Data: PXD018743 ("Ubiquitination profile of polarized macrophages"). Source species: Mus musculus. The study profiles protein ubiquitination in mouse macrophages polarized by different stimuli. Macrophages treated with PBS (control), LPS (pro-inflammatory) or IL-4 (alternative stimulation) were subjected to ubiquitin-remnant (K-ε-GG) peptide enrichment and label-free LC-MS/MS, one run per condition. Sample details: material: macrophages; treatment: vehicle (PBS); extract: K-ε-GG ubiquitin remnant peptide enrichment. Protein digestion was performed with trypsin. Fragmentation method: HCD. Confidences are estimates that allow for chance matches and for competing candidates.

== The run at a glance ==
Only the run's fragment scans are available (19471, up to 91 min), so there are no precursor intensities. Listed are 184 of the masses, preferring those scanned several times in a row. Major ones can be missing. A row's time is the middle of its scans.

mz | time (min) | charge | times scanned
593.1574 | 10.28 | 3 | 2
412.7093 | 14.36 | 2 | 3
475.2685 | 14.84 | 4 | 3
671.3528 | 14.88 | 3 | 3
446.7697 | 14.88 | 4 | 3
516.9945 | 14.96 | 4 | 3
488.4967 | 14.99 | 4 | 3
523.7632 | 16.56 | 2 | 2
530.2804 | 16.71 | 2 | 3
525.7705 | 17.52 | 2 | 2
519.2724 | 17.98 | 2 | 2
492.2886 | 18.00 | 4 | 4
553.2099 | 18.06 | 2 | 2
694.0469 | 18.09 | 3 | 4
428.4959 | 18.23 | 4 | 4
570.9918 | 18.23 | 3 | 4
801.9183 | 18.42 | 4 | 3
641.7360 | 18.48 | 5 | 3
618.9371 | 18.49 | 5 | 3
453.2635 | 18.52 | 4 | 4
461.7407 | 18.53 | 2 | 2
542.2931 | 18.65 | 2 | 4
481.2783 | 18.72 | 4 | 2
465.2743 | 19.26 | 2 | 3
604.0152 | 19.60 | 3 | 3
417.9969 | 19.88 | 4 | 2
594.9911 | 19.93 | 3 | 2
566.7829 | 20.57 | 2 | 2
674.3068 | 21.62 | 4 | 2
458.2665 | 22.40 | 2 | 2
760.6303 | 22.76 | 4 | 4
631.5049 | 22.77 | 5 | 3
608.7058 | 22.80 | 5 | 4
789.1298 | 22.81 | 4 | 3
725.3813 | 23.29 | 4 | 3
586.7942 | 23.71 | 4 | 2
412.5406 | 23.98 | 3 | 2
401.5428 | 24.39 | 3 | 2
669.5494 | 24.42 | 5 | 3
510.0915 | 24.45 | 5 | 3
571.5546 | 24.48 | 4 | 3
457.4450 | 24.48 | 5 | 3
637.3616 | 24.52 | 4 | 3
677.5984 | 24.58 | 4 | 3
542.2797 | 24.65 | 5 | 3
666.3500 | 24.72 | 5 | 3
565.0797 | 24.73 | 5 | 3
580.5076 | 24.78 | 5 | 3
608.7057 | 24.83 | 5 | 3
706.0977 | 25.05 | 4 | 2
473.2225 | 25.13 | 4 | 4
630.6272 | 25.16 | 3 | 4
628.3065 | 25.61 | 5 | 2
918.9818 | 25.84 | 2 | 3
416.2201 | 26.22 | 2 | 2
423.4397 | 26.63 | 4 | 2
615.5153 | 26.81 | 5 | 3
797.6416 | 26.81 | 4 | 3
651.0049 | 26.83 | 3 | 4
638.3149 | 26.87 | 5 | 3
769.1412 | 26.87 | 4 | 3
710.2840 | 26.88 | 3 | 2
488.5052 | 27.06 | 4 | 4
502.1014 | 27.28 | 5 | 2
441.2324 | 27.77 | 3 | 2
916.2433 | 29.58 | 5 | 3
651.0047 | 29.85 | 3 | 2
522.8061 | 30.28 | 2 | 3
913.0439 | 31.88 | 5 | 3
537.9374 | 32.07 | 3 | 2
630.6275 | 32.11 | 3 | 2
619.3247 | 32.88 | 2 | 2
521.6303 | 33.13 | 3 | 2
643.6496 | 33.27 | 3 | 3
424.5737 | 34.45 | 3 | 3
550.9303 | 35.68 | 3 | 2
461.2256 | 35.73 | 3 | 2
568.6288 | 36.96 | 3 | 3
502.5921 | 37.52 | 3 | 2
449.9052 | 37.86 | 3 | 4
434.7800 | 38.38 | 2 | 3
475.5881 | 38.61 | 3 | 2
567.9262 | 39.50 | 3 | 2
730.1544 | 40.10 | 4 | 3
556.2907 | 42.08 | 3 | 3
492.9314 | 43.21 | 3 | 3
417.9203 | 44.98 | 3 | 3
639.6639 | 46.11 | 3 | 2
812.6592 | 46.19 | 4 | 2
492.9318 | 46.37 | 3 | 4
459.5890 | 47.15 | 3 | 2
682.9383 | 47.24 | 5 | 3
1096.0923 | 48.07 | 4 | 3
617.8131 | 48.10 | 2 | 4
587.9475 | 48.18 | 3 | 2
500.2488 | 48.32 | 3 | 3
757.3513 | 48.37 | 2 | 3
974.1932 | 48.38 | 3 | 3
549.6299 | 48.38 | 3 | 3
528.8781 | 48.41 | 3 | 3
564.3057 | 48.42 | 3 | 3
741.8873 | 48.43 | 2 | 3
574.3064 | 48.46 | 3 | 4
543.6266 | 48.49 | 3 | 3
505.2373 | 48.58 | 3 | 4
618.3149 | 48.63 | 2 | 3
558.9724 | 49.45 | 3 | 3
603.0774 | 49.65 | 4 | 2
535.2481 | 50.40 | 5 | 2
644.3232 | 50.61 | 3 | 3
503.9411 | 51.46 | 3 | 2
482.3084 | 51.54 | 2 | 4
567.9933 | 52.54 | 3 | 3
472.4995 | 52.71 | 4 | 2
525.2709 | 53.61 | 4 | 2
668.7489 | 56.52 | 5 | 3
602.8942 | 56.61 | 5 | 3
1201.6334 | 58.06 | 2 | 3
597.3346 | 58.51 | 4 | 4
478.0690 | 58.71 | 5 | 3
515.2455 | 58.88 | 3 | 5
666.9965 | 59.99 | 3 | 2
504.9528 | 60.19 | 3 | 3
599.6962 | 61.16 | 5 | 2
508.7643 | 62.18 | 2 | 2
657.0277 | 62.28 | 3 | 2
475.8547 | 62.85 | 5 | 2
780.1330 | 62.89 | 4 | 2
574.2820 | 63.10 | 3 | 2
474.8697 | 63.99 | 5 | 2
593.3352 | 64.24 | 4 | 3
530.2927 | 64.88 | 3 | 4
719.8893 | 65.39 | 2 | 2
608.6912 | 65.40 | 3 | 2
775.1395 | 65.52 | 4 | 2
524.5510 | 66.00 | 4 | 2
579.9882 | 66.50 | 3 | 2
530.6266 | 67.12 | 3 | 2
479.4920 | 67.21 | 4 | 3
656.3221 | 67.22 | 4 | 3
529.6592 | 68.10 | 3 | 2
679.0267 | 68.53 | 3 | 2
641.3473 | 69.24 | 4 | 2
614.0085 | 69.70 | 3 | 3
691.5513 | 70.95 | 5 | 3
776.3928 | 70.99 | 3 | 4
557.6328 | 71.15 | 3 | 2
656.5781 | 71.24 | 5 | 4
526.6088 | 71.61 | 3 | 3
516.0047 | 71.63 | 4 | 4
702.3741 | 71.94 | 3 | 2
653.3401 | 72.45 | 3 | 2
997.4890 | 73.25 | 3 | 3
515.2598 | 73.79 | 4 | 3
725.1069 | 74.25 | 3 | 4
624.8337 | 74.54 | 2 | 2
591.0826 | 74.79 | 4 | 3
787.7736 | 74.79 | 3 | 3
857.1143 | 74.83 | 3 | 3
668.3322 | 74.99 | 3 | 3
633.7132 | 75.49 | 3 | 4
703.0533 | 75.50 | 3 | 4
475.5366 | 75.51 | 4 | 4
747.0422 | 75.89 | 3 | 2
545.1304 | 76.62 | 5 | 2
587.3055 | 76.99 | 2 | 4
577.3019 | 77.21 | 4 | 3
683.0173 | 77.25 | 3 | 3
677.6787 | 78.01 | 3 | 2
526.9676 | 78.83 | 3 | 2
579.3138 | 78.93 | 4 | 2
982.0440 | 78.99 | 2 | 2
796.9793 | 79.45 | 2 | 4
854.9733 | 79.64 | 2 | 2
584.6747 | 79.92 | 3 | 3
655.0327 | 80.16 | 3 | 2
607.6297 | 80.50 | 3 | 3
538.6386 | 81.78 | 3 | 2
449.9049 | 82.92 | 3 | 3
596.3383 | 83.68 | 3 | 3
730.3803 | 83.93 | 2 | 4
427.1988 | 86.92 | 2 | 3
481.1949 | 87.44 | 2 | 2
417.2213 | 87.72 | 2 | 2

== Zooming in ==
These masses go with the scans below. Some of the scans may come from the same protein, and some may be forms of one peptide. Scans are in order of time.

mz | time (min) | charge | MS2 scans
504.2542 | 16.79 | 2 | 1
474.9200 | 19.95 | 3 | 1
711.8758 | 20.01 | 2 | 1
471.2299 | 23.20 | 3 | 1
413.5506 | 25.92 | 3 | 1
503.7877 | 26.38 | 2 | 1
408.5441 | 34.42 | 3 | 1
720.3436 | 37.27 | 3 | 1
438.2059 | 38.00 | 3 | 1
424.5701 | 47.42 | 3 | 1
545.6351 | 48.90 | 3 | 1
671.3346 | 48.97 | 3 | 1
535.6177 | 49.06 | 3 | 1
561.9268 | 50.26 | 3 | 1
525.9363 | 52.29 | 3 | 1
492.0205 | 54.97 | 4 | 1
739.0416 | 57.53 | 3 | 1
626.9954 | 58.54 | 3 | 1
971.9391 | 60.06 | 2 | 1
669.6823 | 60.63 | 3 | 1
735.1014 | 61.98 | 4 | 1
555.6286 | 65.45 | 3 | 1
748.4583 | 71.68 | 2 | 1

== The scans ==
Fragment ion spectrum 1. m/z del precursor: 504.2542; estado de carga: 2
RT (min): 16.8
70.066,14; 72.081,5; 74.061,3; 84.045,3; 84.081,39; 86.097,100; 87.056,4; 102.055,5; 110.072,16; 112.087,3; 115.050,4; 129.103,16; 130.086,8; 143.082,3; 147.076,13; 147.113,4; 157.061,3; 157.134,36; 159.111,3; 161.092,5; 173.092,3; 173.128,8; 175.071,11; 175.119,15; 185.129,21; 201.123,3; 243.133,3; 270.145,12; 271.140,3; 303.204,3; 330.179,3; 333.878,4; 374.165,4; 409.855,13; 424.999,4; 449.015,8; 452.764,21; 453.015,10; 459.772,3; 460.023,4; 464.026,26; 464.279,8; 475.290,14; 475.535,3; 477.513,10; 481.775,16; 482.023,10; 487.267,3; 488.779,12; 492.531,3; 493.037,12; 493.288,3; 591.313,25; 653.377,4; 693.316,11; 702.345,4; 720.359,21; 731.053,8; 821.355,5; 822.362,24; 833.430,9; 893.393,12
Peak assignments:
y1: 147.11
y4: 591.31
y5: 720.36
y6: 833.43
b2: 175.07
y1-H2O: 129.10
y1-NH3: 130.09
y5-H2O: 702.35
b2-H2O: 157.06
b3-H2O: 270.15
a2: 147.08
immonium E-H2O: 84.05
immonium K-NH3: 84.08
immonium L/I: 86.10
immonium E: 102.06
Peptide: SSLESK(gg)DK
Confidence in the match: 75%
Protein: Dedicator of cytokinesis protein 2 (Dock2, Q8C3J5), if the peptide is right

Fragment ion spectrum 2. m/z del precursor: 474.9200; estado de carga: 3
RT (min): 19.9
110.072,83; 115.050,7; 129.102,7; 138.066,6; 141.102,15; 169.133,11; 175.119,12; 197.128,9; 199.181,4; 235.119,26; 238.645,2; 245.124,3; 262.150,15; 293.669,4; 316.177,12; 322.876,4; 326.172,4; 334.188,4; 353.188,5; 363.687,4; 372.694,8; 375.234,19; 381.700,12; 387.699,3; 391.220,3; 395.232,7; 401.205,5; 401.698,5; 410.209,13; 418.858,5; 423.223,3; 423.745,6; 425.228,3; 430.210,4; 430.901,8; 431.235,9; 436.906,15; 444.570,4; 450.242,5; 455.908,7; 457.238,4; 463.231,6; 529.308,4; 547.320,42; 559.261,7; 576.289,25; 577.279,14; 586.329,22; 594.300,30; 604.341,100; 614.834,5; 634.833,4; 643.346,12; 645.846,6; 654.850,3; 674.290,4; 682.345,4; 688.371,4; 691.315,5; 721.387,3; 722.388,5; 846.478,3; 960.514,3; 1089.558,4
Peak assignments:
y1: 175.12
y2: 262.15
y3: 375.23
y4(2+): 238.65
y5: 547.32
y6: 604.34
y7: 846.48
y7(2+): 423.75
y8: 960.51
y9: 1089.56
y11(2+): 643.35
b2: 235.12
b3: 334.19
b4: 463.23
b5: 577.28
b6(2+): 410.21
y2-NH3: 245.12
y5-H2O: 529.31
y6-H2O: 586.33
y6-H2O(2+): 293.67
y11-NH3(2+): 634.83
b3-H2O: 316.18
b5-H2O: 559.26
b6-H2O(2+): 401.21
b6-NH3(2+): 401.70
b7-NH3(2+): 430.21
int. PV-CO: 169.13
int. PV: 197.13
int. PVE: 326.17
immonium H: 110.07
Peptide: HPVENK(gg)GATLSR
Confidence in the match: 99%
Protein: Dedicator of cytokinesis protein 2 (Dock2, Q8C3J5)

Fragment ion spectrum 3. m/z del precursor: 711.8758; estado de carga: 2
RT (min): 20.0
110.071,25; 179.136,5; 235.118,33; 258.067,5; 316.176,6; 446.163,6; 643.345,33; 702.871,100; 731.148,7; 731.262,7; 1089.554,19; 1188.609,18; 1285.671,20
The same neutral mass as scan 2, in a different charge state and at about the same time. The peaks in common include scan 2's b2, y9 and y11(2+).
Peak assignments:
y9: 1089.55
y10: 1188.61
y11: 1285.67
y11(2+): 643.35
b2: 235.12
b3-H2O: 316.18
precursor-H2O(2+): 702.87
immonium H: 110.07
Peptide: HPVENK(gg)GATLSR
Confidence in the match: 90%
Protein: Dedicator of cytokinesis protein 2 (Dock2, Q8C3J5)

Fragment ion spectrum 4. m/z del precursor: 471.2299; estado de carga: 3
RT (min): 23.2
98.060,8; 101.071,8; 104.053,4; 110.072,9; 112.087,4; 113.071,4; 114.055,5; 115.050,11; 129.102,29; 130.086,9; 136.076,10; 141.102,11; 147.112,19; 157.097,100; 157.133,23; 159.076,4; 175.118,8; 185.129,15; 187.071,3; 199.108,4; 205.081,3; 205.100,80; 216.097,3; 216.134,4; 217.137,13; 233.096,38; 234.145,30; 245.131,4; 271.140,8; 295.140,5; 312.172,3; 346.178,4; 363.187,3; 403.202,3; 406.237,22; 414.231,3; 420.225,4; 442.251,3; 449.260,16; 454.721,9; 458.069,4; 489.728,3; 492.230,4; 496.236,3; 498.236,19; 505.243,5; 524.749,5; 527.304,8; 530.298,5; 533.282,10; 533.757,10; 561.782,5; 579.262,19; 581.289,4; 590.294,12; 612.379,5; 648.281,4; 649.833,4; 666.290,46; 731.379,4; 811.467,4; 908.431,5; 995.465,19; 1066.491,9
Peak assignments:
y1: 147.11
y2: 234.15
y3: 363.19
y4: 492.23
y5: 579.26
y6: 666.29
y7: 908.43
y7(2+): 454.72
y8: 995.47
y8(2+): 498.24
y9: 1066.49
y9(2+): 533.76
y10(2+): 590.29
b2: 233.10
b3: 346.18
y1-H2O: 129.10
y1-NH3: 130.09
y2-H2O: 216.13
y6-H2O: 648.28
y8-NH3(2+): 489.73
y9-H2O(2+): 524.75
y10-H2O(2+): 581.29
a2: 205.10
int. LA-CO: 157.13
int. AS: 159.08
int. LA: 185.13
int. ML-CO: 217.14
int. ML: 245.13
int. MLAS: 403.20
immonium M: 104.05
Peptide: TMLASK(gg)SSEESK
Confidence in the match: 99%
Protein: Dedicator of cytokinesis protein 2 (Dock2, Q8C3J5)

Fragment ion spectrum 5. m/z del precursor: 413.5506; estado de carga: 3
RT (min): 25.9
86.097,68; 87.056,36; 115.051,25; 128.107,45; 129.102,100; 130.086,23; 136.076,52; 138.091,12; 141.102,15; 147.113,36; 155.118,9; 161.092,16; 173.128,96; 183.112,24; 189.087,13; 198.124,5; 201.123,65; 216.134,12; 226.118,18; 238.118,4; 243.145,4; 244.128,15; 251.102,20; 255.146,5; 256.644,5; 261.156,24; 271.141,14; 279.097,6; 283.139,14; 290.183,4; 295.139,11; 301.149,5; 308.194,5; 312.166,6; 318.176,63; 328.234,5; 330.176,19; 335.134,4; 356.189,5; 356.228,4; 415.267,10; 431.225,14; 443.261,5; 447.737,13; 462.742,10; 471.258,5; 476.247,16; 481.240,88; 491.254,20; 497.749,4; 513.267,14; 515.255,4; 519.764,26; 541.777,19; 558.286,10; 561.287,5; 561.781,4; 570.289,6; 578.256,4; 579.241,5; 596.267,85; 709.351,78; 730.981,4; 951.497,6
Peak assignments:
y1: 147.11
y2: 261.16
y3: 318.18
y4: 481.24
y5: 596.27
y6: 709.35
y7: 951.50
y7(2+): 476.25
y8(2+): 519.76
y9(2+): 570.29
b2: 201.12
y1-H2O: 129.10
y1-NH3: 130.09
y2-H2O: 243.15
y2-NH3: 244.13
y3-NH3: 301.15
y5-H2O: 578.26
y5-NH3: 579.24
y9-H2O(2+): 561.29
b2-H2O: 183.11
b4-NH3: 513.27
b4-H2O(2+): 256.64
a2: 173.13
int. TS-CO: 161.09
int. TS: 189.09
int. DY-CO: 251.10
int. DY: 279.10
int. SK(gg)-H2O: 312.17
int. K(gg)I-CO: 328.23
int. SK(gg): 330.18
int. YGN: 335.13
int. K(gg)I: 356.23
int. TSK(gg): 431.23
int. SK(gg)I: 443.26
int. K(gg)ID: 471.26
int. SK(gg)ID: 558.29
immonium L/I: 86.10
immonium N: 87.06
immonium Y: 136.08
Peptide: VTSK(gg)IDYGNK
Confidence in the match: 99%
Protein: Dedicator of cytokinesis protein 2 (Dock2, Q8C3J5)

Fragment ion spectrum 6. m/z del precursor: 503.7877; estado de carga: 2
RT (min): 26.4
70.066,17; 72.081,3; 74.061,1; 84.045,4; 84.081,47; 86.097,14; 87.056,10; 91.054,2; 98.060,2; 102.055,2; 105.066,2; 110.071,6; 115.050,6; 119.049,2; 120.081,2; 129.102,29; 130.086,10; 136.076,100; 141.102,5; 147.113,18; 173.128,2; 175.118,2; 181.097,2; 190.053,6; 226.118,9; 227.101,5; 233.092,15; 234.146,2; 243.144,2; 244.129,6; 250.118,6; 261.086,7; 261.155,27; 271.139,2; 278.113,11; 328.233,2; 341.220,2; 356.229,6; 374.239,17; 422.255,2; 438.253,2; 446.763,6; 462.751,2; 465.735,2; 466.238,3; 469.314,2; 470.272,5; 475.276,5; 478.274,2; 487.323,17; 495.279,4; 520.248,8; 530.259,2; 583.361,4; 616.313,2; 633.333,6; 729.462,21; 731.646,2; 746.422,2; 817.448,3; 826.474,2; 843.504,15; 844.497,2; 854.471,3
Peak assignments:
y1: 147.11
y2: 261.16
y3: 374.24
y4: 487.32
y5: 729.46
y6: 843.50
y6(2+): 422.26
b2: 278.11
b3: 520.25
b4: 633.33
b5: 746.42
y1-H2O: 129.10
y1-NH3: 130.09
y2-H2O: 243.14
y2-NH3: 244.13
y3-H2O: 356.23
y4-H2O: 469.31
y6-NH3: 826.47
b2-NH3: 261.09
b4-NH3: 616.31
a2: 250.12
int. ILN: 341.22
int. NK(gg)I: 470.27
immonium K-NH3: 84.08
immonium L/I: 86.10
immonium N: 87.06
immonium Y: 136.08
Peptide: YNK(gg)ILNK
Confidence in the match: 99%
Protein: Dedicator of cytokinesis protein 2 (Dock2, Q8C3J5)

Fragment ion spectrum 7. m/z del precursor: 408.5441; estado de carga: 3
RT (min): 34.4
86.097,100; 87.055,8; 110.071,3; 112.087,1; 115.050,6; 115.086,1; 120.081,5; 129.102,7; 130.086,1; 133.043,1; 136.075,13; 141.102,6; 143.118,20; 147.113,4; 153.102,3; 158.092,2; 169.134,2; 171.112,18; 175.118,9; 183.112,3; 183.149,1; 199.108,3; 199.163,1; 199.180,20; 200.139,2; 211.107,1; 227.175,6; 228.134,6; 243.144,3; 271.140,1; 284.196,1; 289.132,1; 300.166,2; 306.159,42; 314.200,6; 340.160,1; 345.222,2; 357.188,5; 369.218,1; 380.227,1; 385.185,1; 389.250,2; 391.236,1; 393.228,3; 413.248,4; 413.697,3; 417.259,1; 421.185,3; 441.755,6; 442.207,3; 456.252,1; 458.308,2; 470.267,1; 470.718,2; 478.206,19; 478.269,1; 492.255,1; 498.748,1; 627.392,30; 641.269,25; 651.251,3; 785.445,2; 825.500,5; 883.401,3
Peak assignments:
y1: 175.12
y2: 306.16
y3: 421.19
y4: 478.21
y5: 641.27
y6: 883.40
y6(2+): 442.21
b2: 227.18
y1-NH3: 158.09
y2-NH3: 289.13
a2: 199.18
int. LN-CO: 200.14
int. LN: 228.13
int. NK(gg): 357.19
int. LNK(gg): 470.27
immonium L/I: 86.10
immonium N: 87.06
immonium R-NH3: 112.09
immonium Y: 136.08
Peptide: ILNK(gg)YGDMR
Confidence in the match: 99%
Protein: Dedicator of cytokinesis protein 2 (Dock2, Q8C3J5) (or a close relative)

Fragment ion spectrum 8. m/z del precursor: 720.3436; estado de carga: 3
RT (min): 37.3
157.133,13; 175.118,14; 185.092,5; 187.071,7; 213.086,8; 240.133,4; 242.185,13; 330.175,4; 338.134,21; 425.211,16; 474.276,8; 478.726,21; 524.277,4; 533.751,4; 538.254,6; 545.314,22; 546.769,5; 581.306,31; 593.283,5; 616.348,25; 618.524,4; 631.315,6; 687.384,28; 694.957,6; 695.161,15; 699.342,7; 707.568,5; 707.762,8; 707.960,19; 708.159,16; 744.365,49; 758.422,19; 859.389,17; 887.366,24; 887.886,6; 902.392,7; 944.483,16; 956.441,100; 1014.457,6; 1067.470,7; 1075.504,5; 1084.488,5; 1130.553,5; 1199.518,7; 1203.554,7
Peak assignments:
y1: 175.12
y3: 425.21
y4: 524.28
y5: 581.31
y6: 744.37
y7: 859.39
y8: 956.44
y8(2+): 478.73
y9: 1084.49
y10: 1199.52
b2: 242.19
b5: 631.32
b8: 1075.50
b8(2+): 538.25
b9: 1203.55
y9-NH3: 1067.47
y9-H2O(2+): 533.75
y16-H2O(2+): 1014.46
b9-H2O(2+): 593.28
int. PD-CO: 185.09
int. PD: 213.09
int. SK(gg): 330.18
Peptide: IKEEMSK(gg)DQPDYGVYSR
Confidence in the match: 95%
Protein: Dedicator of cytokinesis protein 2 (Dock2, Q8C3J5)

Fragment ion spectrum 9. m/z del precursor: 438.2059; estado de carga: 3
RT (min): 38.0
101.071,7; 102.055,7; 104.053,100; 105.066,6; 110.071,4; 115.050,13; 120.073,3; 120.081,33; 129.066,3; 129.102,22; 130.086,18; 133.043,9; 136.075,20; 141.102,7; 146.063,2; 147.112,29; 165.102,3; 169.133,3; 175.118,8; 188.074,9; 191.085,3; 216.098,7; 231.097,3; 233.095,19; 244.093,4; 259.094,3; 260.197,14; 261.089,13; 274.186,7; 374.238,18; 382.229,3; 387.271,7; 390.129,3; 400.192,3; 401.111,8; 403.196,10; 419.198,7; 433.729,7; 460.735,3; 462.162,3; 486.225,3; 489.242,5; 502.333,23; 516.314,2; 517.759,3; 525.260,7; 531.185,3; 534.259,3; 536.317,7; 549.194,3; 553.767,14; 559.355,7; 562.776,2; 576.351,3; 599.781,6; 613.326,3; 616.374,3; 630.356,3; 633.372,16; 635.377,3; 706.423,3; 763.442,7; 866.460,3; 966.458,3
Peak assignments:
y1: 147.11
y2: 260.20
y3: 374.24
y4: 616.37
y5: 763.44
y5(2+): 382.23
b2: 261.09
b3: 390.13
y1-H2O: 129.10
y1-NH3: 130.09
y7-H2O(2+): 517.76
a2: 233.10
int. EE-CO: 231.10
int. EE: 259.09
immonium E: 102.06
immonium M: 104.05
immonium F: 120.08
immonium C(cam): 133.04
Peptide: MEEC(cam)FK(gg)NLK
Confidence in the match: 99%
Protein: Dedicator of cytokinesis protein 2 (Dock2, Q8C3J5)

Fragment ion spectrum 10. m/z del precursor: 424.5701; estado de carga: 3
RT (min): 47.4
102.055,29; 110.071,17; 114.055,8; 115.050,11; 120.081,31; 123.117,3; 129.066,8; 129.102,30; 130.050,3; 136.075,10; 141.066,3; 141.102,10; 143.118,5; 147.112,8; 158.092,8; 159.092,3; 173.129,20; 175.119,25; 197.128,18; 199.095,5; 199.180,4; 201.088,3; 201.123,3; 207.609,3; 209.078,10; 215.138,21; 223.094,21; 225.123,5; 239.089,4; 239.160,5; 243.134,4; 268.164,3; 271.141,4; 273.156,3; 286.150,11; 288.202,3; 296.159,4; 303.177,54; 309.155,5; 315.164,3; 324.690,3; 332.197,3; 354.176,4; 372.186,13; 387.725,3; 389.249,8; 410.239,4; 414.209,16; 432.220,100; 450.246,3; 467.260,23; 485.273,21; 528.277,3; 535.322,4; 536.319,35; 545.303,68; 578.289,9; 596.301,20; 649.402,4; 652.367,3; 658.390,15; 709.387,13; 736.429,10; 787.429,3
Peak assignments:
y1: 175.12
y2: 303.18
y3: 432.22
y4: 545.30
y4(2+): 273.16
y5: 658.39
y6: 787.43
b2: 243.13
b3: 485.27
y1-NH3: 158.09
y2-NH3: 286.15
y3-H2O: 414.21
y3-H2O(2+): 207.61
y4-NH3: 528.28
b2-H2O: 225.12
b3-H2O: 467.26
b4-H2O: 596.30
b5-H2O: 709.39
a1: 102.06
a2: 215.14
int. K(gg)E-H2O: 354.18
int. K(gg)E: 372.19
Peptide: ELK(gg)ELLEQR
Confidence in the match: 99%
Protein: Dedicator of cytokinesis protein 2 (Dock2, Q8C3J5)

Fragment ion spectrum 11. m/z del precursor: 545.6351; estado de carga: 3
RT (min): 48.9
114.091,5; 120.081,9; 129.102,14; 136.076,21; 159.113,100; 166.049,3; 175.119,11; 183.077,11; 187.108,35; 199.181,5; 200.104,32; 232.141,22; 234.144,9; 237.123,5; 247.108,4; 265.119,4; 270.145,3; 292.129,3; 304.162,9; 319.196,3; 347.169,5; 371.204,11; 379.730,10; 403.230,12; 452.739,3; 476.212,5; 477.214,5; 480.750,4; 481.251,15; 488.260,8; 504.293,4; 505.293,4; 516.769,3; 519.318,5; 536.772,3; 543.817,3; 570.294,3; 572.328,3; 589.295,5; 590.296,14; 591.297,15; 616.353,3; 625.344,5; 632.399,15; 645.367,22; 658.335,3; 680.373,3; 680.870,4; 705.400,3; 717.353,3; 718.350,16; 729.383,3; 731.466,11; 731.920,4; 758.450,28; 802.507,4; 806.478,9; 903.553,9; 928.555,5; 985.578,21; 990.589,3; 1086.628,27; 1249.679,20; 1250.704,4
Peak assignments:
y1: 175.12
y2: 304.16
y3: 403.23
y4: 645.37
y5: 758.45
y5(2+): 379.73
y7: 928.56
y8: 985.58
y9: 1086.63
y9(2+): 543.82
y10: 1249.68
y10(2+): 625.34
b2: 187.11
y11-H2O(2+): 680.37
y11-NH3(2+): 680.87
a2: 159.11
int. AQ: 200.10
int. YT-CO: 237.12
int. YT-H2O: 247.11
int. YT: 265.12
int. QY: 292.13
immonium Y: 136.08
Peptide: SVAQYTGGIIK(gg)VER
Confidence in the match: 99%
Protein: Mitochondrial-processing peptidase subunit alpha (Pmpca, Q9DC61)

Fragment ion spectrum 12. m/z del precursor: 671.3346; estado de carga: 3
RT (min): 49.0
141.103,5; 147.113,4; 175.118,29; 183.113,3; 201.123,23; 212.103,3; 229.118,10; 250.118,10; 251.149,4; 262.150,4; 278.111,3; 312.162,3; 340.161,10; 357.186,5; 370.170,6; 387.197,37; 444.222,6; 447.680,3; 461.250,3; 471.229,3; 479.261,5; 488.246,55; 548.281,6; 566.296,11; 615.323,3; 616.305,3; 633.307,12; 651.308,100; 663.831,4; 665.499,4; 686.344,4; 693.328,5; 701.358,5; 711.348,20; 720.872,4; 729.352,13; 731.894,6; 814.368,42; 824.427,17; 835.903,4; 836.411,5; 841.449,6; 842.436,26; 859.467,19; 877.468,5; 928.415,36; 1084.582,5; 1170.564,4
Peak assignments:
y1: 175.12
y3: 387.20
y4: 488.25
y5: 651.31
y6: 814.37
y7: 928.42
y8: 1170.56
y12(2+): 835.90
b2: 229.12
b4: 479.26
b5: 566.30
b6: 729.35
b7: 842.44
b8: 1084.58
y3-NH3: 370.17
y4-NH3: 471.23
y5-H2O: 633.31
b4-H2O: 461.25
b5-H2O: 548.28
b6-H2O: 711.35
b7-H2O: 824.43
a2: 201.12
a6: 701.36
int. NY-CO: 250.12
int. LH: 251.15
int. NY: 278.11
int. K(gg)N: 357.19
y12(2+) 13C: 836.41
Peptide: EVLHSYLK(gg)NYYTPDR
Confidence in the match: 99%
Protein: Mitochondrial-processing peptidase subunit alpha (Pmpca, Q9DC61)

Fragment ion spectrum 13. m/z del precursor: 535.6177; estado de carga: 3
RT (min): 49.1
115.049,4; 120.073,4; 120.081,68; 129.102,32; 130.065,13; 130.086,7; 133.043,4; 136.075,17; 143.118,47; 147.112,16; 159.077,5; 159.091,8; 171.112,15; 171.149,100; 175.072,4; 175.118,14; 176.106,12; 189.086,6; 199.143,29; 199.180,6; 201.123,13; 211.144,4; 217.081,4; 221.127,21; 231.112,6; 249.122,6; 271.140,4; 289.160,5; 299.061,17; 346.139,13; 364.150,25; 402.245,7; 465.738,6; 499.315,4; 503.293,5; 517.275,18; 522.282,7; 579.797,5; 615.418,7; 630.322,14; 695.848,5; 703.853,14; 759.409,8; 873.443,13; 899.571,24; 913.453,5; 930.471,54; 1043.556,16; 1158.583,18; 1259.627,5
Peak assignments:
y1: 175.12
y2: 289.16
y3: 402.25
y4: 517.28
y5: 759.41
y6: 873.44
y7: 930.47
y7(2+): 465.74
y8: 1043.56
y8(2+): 522.28
y9: 1158.58
y9(2+): 579.80
y10: 1259.63
y10(2+): 630.32
y11(2+): 703.85
b2: 199.14
y7-NH3: 913.45
a2: 171.15
int. LG-CO: 143.12
int. LG: 171.11
int. TD-CO: 189.09
int. TD: 217.08
int. FT-CO: 221.13
int. FT-H2O: 231.11
int. FT: 249.12
int. FTD-H2O: 346.14
int. FTD: 364.15
immonium F: 120.08
Peptide: VVFTDLGNK(gg)DLNR
Confidence in the match: 99%
Protein: Dedicator of cytokinesis protein 2 (Dock2, Q8C3J5)

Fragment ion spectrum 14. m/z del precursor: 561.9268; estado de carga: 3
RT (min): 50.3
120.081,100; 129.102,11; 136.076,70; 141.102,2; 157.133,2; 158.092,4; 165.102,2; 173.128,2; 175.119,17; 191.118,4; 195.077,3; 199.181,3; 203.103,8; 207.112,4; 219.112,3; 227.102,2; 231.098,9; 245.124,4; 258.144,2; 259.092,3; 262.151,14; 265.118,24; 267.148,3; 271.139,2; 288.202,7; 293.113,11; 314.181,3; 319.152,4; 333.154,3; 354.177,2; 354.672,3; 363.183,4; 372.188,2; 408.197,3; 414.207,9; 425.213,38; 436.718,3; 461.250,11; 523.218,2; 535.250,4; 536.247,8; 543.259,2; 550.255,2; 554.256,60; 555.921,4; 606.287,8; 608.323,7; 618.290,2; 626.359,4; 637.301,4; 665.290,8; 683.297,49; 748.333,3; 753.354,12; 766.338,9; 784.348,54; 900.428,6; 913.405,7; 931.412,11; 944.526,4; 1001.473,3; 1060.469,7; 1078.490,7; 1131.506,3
Peak assignments:
y1: 175.12
y2: 262.15
y3: 425.21
y4: 554.26
y5: 683.30
y6: 784.35
y7: 931.41
y8: 1078.49
b2: 293.11
b3: 535.25
b4: 606.29
b5: 753.35
b6: 900.43
b7: 1001.47
y1-NH3: 158.09
y2-NH3: 245.12
y4-H2O: 536.25
y5-H2O: 665.29
y6-H2O: 766.34
y7-H2O: 913.41
y8-H2O: 1060.47
y9-H2O: 1131.51
a2: 265.12
precursor-H2O(3+): 555.92
int. AF-CO: 191.12
int. TE-CO: 203.10
int. AF: 219.11
int. TE: 231.10
int. EE: 259.09
int. K(gg)A: 314.18
int. EK(gg)-H2O: 354.18
int. EK(gg): 372.19
int. K(gg)AF: 461.25
immonium F: 120.08
immonium Y: 136.08
Peptide: YEK(gg)AFFTEEYSR
Confidence in the match: 99%
Protein: Dedicator of cytokinesis protein 2 (Dock2, Q8C3J5)

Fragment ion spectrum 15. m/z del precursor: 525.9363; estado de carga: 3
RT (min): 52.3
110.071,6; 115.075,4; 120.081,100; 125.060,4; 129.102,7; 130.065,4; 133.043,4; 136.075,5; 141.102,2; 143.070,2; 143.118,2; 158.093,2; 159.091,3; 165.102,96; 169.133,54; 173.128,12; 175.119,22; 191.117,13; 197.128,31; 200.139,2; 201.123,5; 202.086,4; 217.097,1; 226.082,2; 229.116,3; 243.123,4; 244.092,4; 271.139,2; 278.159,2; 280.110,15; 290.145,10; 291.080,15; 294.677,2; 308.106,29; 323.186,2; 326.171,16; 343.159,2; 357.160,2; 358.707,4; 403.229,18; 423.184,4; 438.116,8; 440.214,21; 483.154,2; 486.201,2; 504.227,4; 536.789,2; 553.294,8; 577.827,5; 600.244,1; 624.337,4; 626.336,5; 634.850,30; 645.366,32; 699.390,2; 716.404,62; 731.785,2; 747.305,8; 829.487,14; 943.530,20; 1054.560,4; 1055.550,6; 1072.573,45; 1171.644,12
Peak assignments:
y1: 175.12
y2: 290.15
y3: 403.23
y4: 645.37
y4(2+): 323.19
y5: 716.40
y5(2+): 358.71
y6: 829.49
y7: 943.53
y8: 1072.57
y8(2+): 536.79
y9: 1171.64
y10(2+): 634.85
b2: 308.11
b4: 504.23
b6: 747.31
y1-NH3: 158.09
y8-H2O: 1054.56
y8-NH3: 1055.55
y10-NH3(2+): 626.34
a2: 280.11
int. PV-CO: 169.13
int. PV: 197.13
int. VE-CO: 201.12
int. EN-H2O: 226.08
int. VE: 229.12
int. EN: 244.09
int. PVE: 326.17
int. VEN: 343.16
int. C(cam)PV: 357.16
int. PVEN: 440.21
int. C(cam)PVE: 486.20
int. PVENI: 553.29
int. PVENIA: 624.34
immonium F: 120.08
immonium C(cam): 133.04
Peptide: FC(cam)PVENIAK(gg)IDR
Confidence in the match: 99%
Protein: Mitochondrial-processing peptidase subunit alpha (Pmpca, Q9DC61)

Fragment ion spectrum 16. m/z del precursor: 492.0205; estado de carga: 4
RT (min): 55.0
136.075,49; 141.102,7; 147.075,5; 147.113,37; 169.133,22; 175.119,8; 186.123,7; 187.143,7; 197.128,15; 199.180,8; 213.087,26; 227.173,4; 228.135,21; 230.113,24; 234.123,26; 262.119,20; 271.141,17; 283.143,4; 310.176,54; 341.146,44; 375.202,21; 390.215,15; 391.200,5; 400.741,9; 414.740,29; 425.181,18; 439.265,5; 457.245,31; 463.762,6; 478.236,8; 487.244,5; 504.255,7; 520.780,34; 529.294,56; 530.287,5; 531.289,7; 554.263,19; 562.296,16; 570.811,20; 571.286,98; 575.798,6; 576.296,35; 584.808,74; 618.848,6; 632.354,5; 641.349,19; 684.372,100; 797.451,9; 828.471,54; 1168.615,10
Peak assignments:
y1: 147.11
y2: 310.18
y3: 457.25
y4: 571.29
y5: 684.37
y6: 797.45
b2: 390.22
b3: 504.26
b4: 632.35
b6: 828.47
b6(2+): 414.74
b8(2+): 520.78
b9: 1168.62
b9(2+): 584.81
b10(2+): 641.35
y4-NH3: 554.26
b9-H2O(2+): 575.80
b9-NH3(2+): 576.30
int. PV-CO: 169.13
int. PV: 197.13
int. II-CO: 199.18
int. PD: 213.09
int. II: 227.17
int. IN: 228.14
int. NF-CO: 234.12
int. NF: 262.12
int. PDQ: 341.15
int. INF: 375.20
int. NFY: 425.18
int. NKPV: 439.27
immonium Y: 136.08
Peptide: FK(gg)NKPVPDQIINFYK
Confidence in the match: 85%
Alternative assignments: FKNK(gg)PVPDQIINFYK [15%]
The site of the modification is ambiguous.
Protein: Dedicator of cytokinesis protein 2 (Dock2, Q8C3J5)

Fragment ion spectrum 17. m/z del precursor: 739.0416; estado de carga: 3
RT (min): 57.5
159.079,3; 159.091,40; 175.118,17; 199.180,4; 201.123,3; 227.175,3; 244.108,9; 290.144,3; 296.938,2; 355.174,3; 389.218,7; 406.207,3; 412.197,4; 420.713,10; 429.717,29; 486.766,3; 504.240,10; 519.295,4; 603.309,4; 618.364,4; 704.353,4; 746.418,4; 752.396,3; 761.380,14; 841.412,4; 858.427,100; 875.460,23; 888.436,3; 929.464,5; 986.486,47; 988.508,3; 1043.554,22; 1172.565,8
Peak assignments:
y1: 175.12
y2: 290.14
y3: 389.22
y4: 504.24
y5: 603.31
y6: 704.35
y7: 761.38
y8: 858.43
y8(2+): 429.72
y9: 929.46
y10: 986.49
y11: 1172.57
b2: 406.21
b3: 519.30
b4: 618.36
b6: 746.42
b7: 875.46
b8(2+): 486.77
b9: 1043.55
y4-NH3(2+): 244.11
y8-NH3: 841.41
y8-H2O(2+): 420.71
int. TV: 201.12
int. PAW: 355.17
int. PAWG: 412.20
immonium W: 159.09
Peptide: K(gg)YLVGAEPAWGAPGTVDVDR
Confidence in the match: 99%
Protein: Mitochondrial-processing peptidase subunit alpha (Pmpca, Q9DC61)

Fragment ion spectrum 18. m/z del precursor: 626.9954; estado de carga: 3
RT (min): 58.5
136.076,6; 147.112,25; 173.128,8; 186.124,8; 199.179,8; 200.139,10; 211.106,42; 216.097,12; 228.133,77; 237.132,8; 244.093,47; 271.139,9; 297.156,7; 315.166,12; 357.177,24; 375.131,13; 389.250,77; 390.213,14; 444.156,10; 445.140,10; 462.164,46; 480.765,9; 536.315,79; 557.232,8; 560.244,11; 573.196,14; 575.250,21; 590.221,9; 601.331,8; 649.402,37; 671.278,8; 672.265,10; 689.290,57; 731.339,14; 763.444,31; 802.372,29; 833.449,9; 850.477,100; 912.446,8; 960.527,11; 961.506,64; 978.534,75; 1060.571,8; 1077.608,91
Peak assignments:
y1: 147.11
y2: 389.25
y3: 536.32
y4: 649.40
y5: 763.44
y6: 850.48
y7: 978.53
y8: 1077.61
b2: 228.13
b3: 315.17
b5: 560.24
b6: 689.29
b7: 802.37
y6-NH3: 833.45
y7-H2O: 960.53
y7-NH3: 961.51
y7-H2O(2+): 480.77
y8-NH3: 1060.57
b2-NH3: 211.11
b3-H2O: 297.16
b6-H2O: 671.28
b6-NH3: 672.27
a2: 200.14
int. QS: 216.10
int. NE: 244.09
int. NEI: 357.18
int. MNE: 375.13
int. FK(gg): 390.21
int. SMNE: 462.16
Peptide: VQSMNEIVQSNLFK(gg)K
Confidence in the match: 99%
Protein: Dedicator of cytokinesis protein 2 (Dock2, Q8C3J5)

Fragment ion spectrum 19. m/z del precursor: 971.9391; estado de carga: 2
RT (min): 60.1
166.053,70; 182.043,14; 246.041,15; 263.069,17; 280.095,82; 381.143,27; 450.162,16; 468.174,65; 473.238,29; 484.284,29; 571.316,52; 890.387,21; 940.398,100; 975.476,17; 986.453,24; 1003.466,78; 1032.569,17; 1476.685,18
Peak assignments:
y1: 166.05
y2: 280.10
y3: 381.14
y4: 468.17
y8: 940.40
b7: 890.39
b8: 1003.47
y2-NH3: 263.07
y4-H2O: 450.16
a8: 975.48
int. IPDF: 473.24
int. K(gg)QI: 484.28
int. SK(gg)QI: 571.32
Peptide: SSEESK(gg)QIPDFLSTNM(ox)
Confidence in the match: 90%
Protein: Dedicator of cytokinesis protein 2 (Dock2, Q8C3J5)

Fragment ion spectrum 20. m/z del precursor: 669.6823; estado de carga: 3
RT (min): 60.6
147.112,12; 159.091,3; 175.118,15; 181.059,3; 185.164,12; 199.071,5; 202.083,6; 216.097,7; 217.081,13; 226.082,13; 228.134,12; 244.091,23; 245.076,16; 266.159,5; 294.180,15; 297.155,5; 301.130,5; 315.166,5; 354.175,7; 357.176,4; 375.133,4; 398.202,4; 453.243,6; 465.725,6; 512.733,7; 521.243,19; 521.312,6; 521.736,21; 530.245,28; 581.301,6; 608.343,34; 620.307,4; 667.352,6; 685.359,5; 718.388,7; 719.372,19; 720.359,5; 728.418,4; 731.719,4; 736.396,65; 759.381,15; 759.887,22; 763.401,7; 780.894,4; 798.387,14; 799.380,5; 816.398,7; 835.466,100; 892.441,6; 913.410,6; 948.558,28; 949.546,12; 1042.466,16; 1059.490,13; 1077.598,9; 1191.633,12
Peak assignments:
y1: 147.11
y2: 294.18
y4: 521.31
y5: 608.34
y6: 736.40
y7: 835.47
y8: 948.56
y9: 1077.60
y10: 1191.63
b5: 685.36
b6: 816.40
b7(2+): 465.73
b8: 1059.49
b8(2+): 530.25
y6-H2O: 718.39
y6-NH3: 719.37
b2-NH3: 354.18
b3-NH3: 453.24
b4-NH3: 581.30
b5-H2O: 667.35
b6-H2O: 798.39
b6-NH3: 799.38
b7-NH3: 913.41
b8-NH3: 1042.47
b8-H2O(2+): 521.24
b8-NH3(2+): 521.74
int. SN: 202.08
int. QS: 216.10
int. NE-H2O: 226.08
int. VQ: 228.13
int. NE: 244.09
int. VQS-H2O: 297.16
int. VQS: 315.17
int. NEI: 357.18
int. MNE: 375.13
Peptide: QK(gg)VQSMNEIVQSNLFK
Confidence in the match: 99%
Protein: Dedicator of cytokinesis protein 2 (Dock2, Q8C3J5)

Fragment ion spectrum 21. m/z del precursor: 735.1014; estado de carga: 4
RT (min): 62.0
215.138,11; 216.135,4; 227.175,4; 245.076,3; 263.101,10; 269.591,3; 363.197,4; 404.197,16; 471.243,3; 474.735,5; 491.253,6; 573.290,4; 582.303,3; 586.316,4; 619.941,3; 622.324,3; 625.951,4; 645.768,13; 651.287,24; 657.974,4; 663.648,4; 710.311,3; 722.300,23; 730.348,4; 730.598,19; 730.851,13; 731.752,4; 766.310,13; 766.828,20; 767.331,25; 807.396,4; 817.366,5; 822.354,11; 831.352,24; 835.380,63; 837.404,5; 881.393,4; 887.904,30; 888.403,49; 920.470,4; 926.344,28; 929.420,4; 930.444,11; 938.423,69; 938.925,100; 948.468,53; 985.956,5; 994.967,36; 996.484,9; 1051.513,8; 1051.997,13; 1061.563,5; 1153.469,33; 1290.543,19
Peak assignments:
y3: 363.20
y4: 491.25
y5: 651.29
y6: 766.31
y7: 926.34
y10: 1153.47
y11: 1290.54
y11(2+): 645.77
y12(2+): 766.83
y13(2+): 831.35
y14(2+): 887.90
y15(2+): 938.42
y15(3+): 625.95
y16(2+): 994.97
y16(3+): 663.65
y17(2+): 1051.51
y23(3+): 930.44
b2: 263.10
b6: 722.30
b7: 835.38
b8: 948.47
b8(2+): 474.74
b9: 1061.56
y13-H2O(2+): 822.35
y15-H2O(2+): 929.42
y16-H2O(2+): 985.96
b7-H2O: 817.37
b10-NH3(2+): 573.29
a8: 920.47
precursor-H2O(4+): 730.35
precursor-NH3(4+): 730.60
int. LT: 215.14
int. SK: 216.14
int. IL: 227.18
int. DE: 245.08
int. DEIL: 471.24
int. TLEK(gg): 586.32
precursor-NH3(4+) 13C: 730.85
y12(2+) 13C: 767.33
y14(2+) 13C: 888.40
y15(2+) 13C: 938.93
Peptide: FDSKDEILLTLEK(gg)HGGIC(cam)DC(cam)QTSR at M+1
Confidence in the match: 99%
Protein: Mitochondrial-processing peptidase subunit alpha (Pmpca, Q9DC61)

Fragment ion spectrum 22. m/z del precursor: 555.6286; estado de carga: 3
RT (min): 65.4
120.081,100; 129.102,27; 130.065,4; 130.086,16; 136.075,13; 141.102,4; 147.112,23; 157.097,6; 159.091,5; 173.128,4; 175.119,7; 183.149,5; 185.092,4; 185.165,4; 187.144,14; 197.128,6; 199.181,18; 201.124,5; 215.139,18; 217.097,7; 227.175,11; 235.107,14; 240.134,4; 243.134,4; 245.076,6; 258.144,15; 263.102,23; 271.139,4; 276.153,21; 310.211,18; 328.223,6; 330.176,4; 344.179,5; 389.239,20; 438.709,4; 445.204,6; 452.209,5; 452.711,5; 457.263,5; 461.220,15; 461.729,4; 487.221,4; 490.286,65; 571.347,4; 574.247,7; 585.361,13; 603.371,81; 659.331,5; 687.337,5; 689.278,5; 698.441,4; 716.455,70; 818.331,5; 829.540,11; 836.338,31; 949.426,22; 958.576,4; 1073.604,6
Peak assignments:
y1: 147.11
y2: 276.15
y3: 389.24
y4: 490.29
y5: 603.37
y6: 716.46
y7: 829.54
y8: 958.58
y9: 1073.60
b2: 263.10
b6: 836.34
b7: 949.43
y1-H2O: 129.10
y1-NH3: 130.09
y2-H2O: 258.14
y5-H2O: 585.36
y6-H2O: 698.44
b6-H2O: 818.33
a2: 235.11
int. LT-CO: 187.14
int. LT-H2O: 197.13
int. IL-CO: 199.18
int. LT: 215.14
int. IL: 227.18
int. EI: 243.13
int. DE: 245.08
int. LLT-H2O: 310.21
int. LLT: 328.22
int. SK(gg): 330.18
int. TLE: 344.18
int. DSK(gg): 445.20
int. LTLE: 457.26
int. SK(gg)DE: 574.25
immonium F: 120.08
Peptide: FDSK(gg)DEILLTLEK
Confidence in the match: 99%
Protein: Mitochondrial-processing peptidase subunit alpha (Pmpca, Q9DC61)

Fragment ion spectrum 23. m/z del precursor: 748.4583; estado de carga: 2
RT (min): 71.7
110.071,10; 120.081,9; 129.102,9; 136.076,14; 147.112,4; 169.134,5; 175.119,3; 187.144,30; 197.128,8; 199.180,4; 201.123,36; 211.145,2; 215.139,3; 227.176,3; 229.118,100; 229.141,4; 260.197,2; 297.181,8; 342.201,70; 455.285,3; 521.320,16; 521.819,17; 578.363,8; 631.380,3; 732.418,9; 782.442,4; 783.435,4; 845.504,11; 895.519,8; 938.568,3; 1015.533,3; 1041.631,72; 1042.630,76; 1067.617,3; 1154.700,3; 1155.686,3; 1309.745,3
Peak assignments:
y1: 147.11
y2: 260.20
y4: 631.38
y5: 732.42
y6: 845.50
y8: 1041.63
y8(2+): 521.32
y9: 1154.70
b2: 229.12
b3: 342.20
b4: 455.29
y1-H2O: 129.10
a2: 201.12
int. PV-CO: 169.13
int. IT-CO: 187.14
int. PV: 197.13
int. IL-CO: 199.18
int. LP: 211.15
int. IT: 215.14
int. IL: 227.18
int. PVITK(gg)E: 782.44
y8(2+) 13C: 521.82
y8 13C: 1042.63
Peptide: DILLPVITK(gg)ELK
Confidence in the match: 99%
Protein: Dedicator of cytokinesis protein 2 (Dock2, Q8C3J5)

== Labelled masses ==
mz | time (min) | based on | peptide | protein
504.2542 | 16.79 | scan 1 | SSLESK(gg)DK (uncertain) | Dock2, if the peptide is right
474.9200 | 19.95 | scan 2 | HPVENK(gg)GATLSR | Dock2
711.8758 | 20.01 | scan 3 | HPVENK(gg)GATLSR | Dock2
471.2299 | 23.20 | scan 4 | TMLASK(gg)SSEESK | Dock2
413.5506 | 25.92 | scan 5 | VTSK(gg)IDYGNK | Dock2
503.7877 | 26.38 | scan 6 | YNK(gg)ILNK | Dock2
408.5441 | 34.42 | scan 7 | ILNK(gg)YGDMR | Dock2 (or a close relative)
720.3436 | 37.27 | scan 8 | IKEEMSK(gg)DQPDYGVYSR | Dock2
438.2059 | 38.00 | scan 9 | MEEC(cam)FK(gg)NLK | Dock2
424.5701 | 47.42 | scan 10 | ELK(gg)ELLEQR | Dock2
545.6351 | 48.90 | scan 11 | SVAQYTGGIIK(gg)VER | Pmpca
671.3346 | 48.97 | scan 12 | EVLHSYLK(gg)NYYTPDR | Pmpca
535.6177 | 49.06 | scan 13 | VVFTDLGNK(gg)DLNR | Dock2
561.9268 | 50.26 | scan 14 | YEK(gg)AFFTEEYSR | Dock2
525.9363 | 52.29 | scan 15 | FC(cam)PVENIAK(gg)IDR | Pmpca
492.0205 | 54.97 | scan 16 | FK(gg)NKPVPDQIINFYK (site uncertain) | Dock2
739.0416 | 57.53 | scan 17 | K(gg)YLVGAEPAWGAPGTVDVDR | Pmpca
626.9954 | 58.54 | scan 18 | VQSMNEIVQSNLFK(gg)K | Dock2
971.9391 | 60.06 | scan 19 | SSEESK(gg)QIPDFLSTNM(ox) | Dock2
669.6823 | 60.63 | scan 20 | QK(gg)VQSMNEIVQSNLFK | Dock2
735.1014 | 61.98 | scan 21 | FDSKDEILLTLEK(gg)HGGIC(cam)DC(cam)QTSR at M+1 | Pmpca
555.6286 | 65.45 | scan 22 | FDSK(gg)DEILLTLEK | Pmpca
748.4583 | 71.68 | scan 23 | DILLPVITK(gg)ELK | Dock2

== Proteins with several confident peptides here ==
- Scans 2, 3, 4, 5, 6, 7, 8, 9, 10, 13, 14, 16, 18, 19, 20 and 23: 15 peptides of Dedicator of cytokinesis protein 2 (Dock2, Q8C3J5). These scans cover residues 148-157, 198-214, 278-290, 573-584, 834-850, 855-872, 1051-1062, 1420-1434, 1545-1556, 1601-1609 and 1807-1828 of its 1828 residues. 1 of the peptides could also come from a close relative. Scan 1 may belong here too.
- Scans 11, 12, 15, 17, 21 and 22: 6 peptides of Mitochondrial-processing peptidase subunit alpha (Pmpca, Q9DC61). These scans cover residues 122-145, 223-249 and 268-301 of its 524 residues.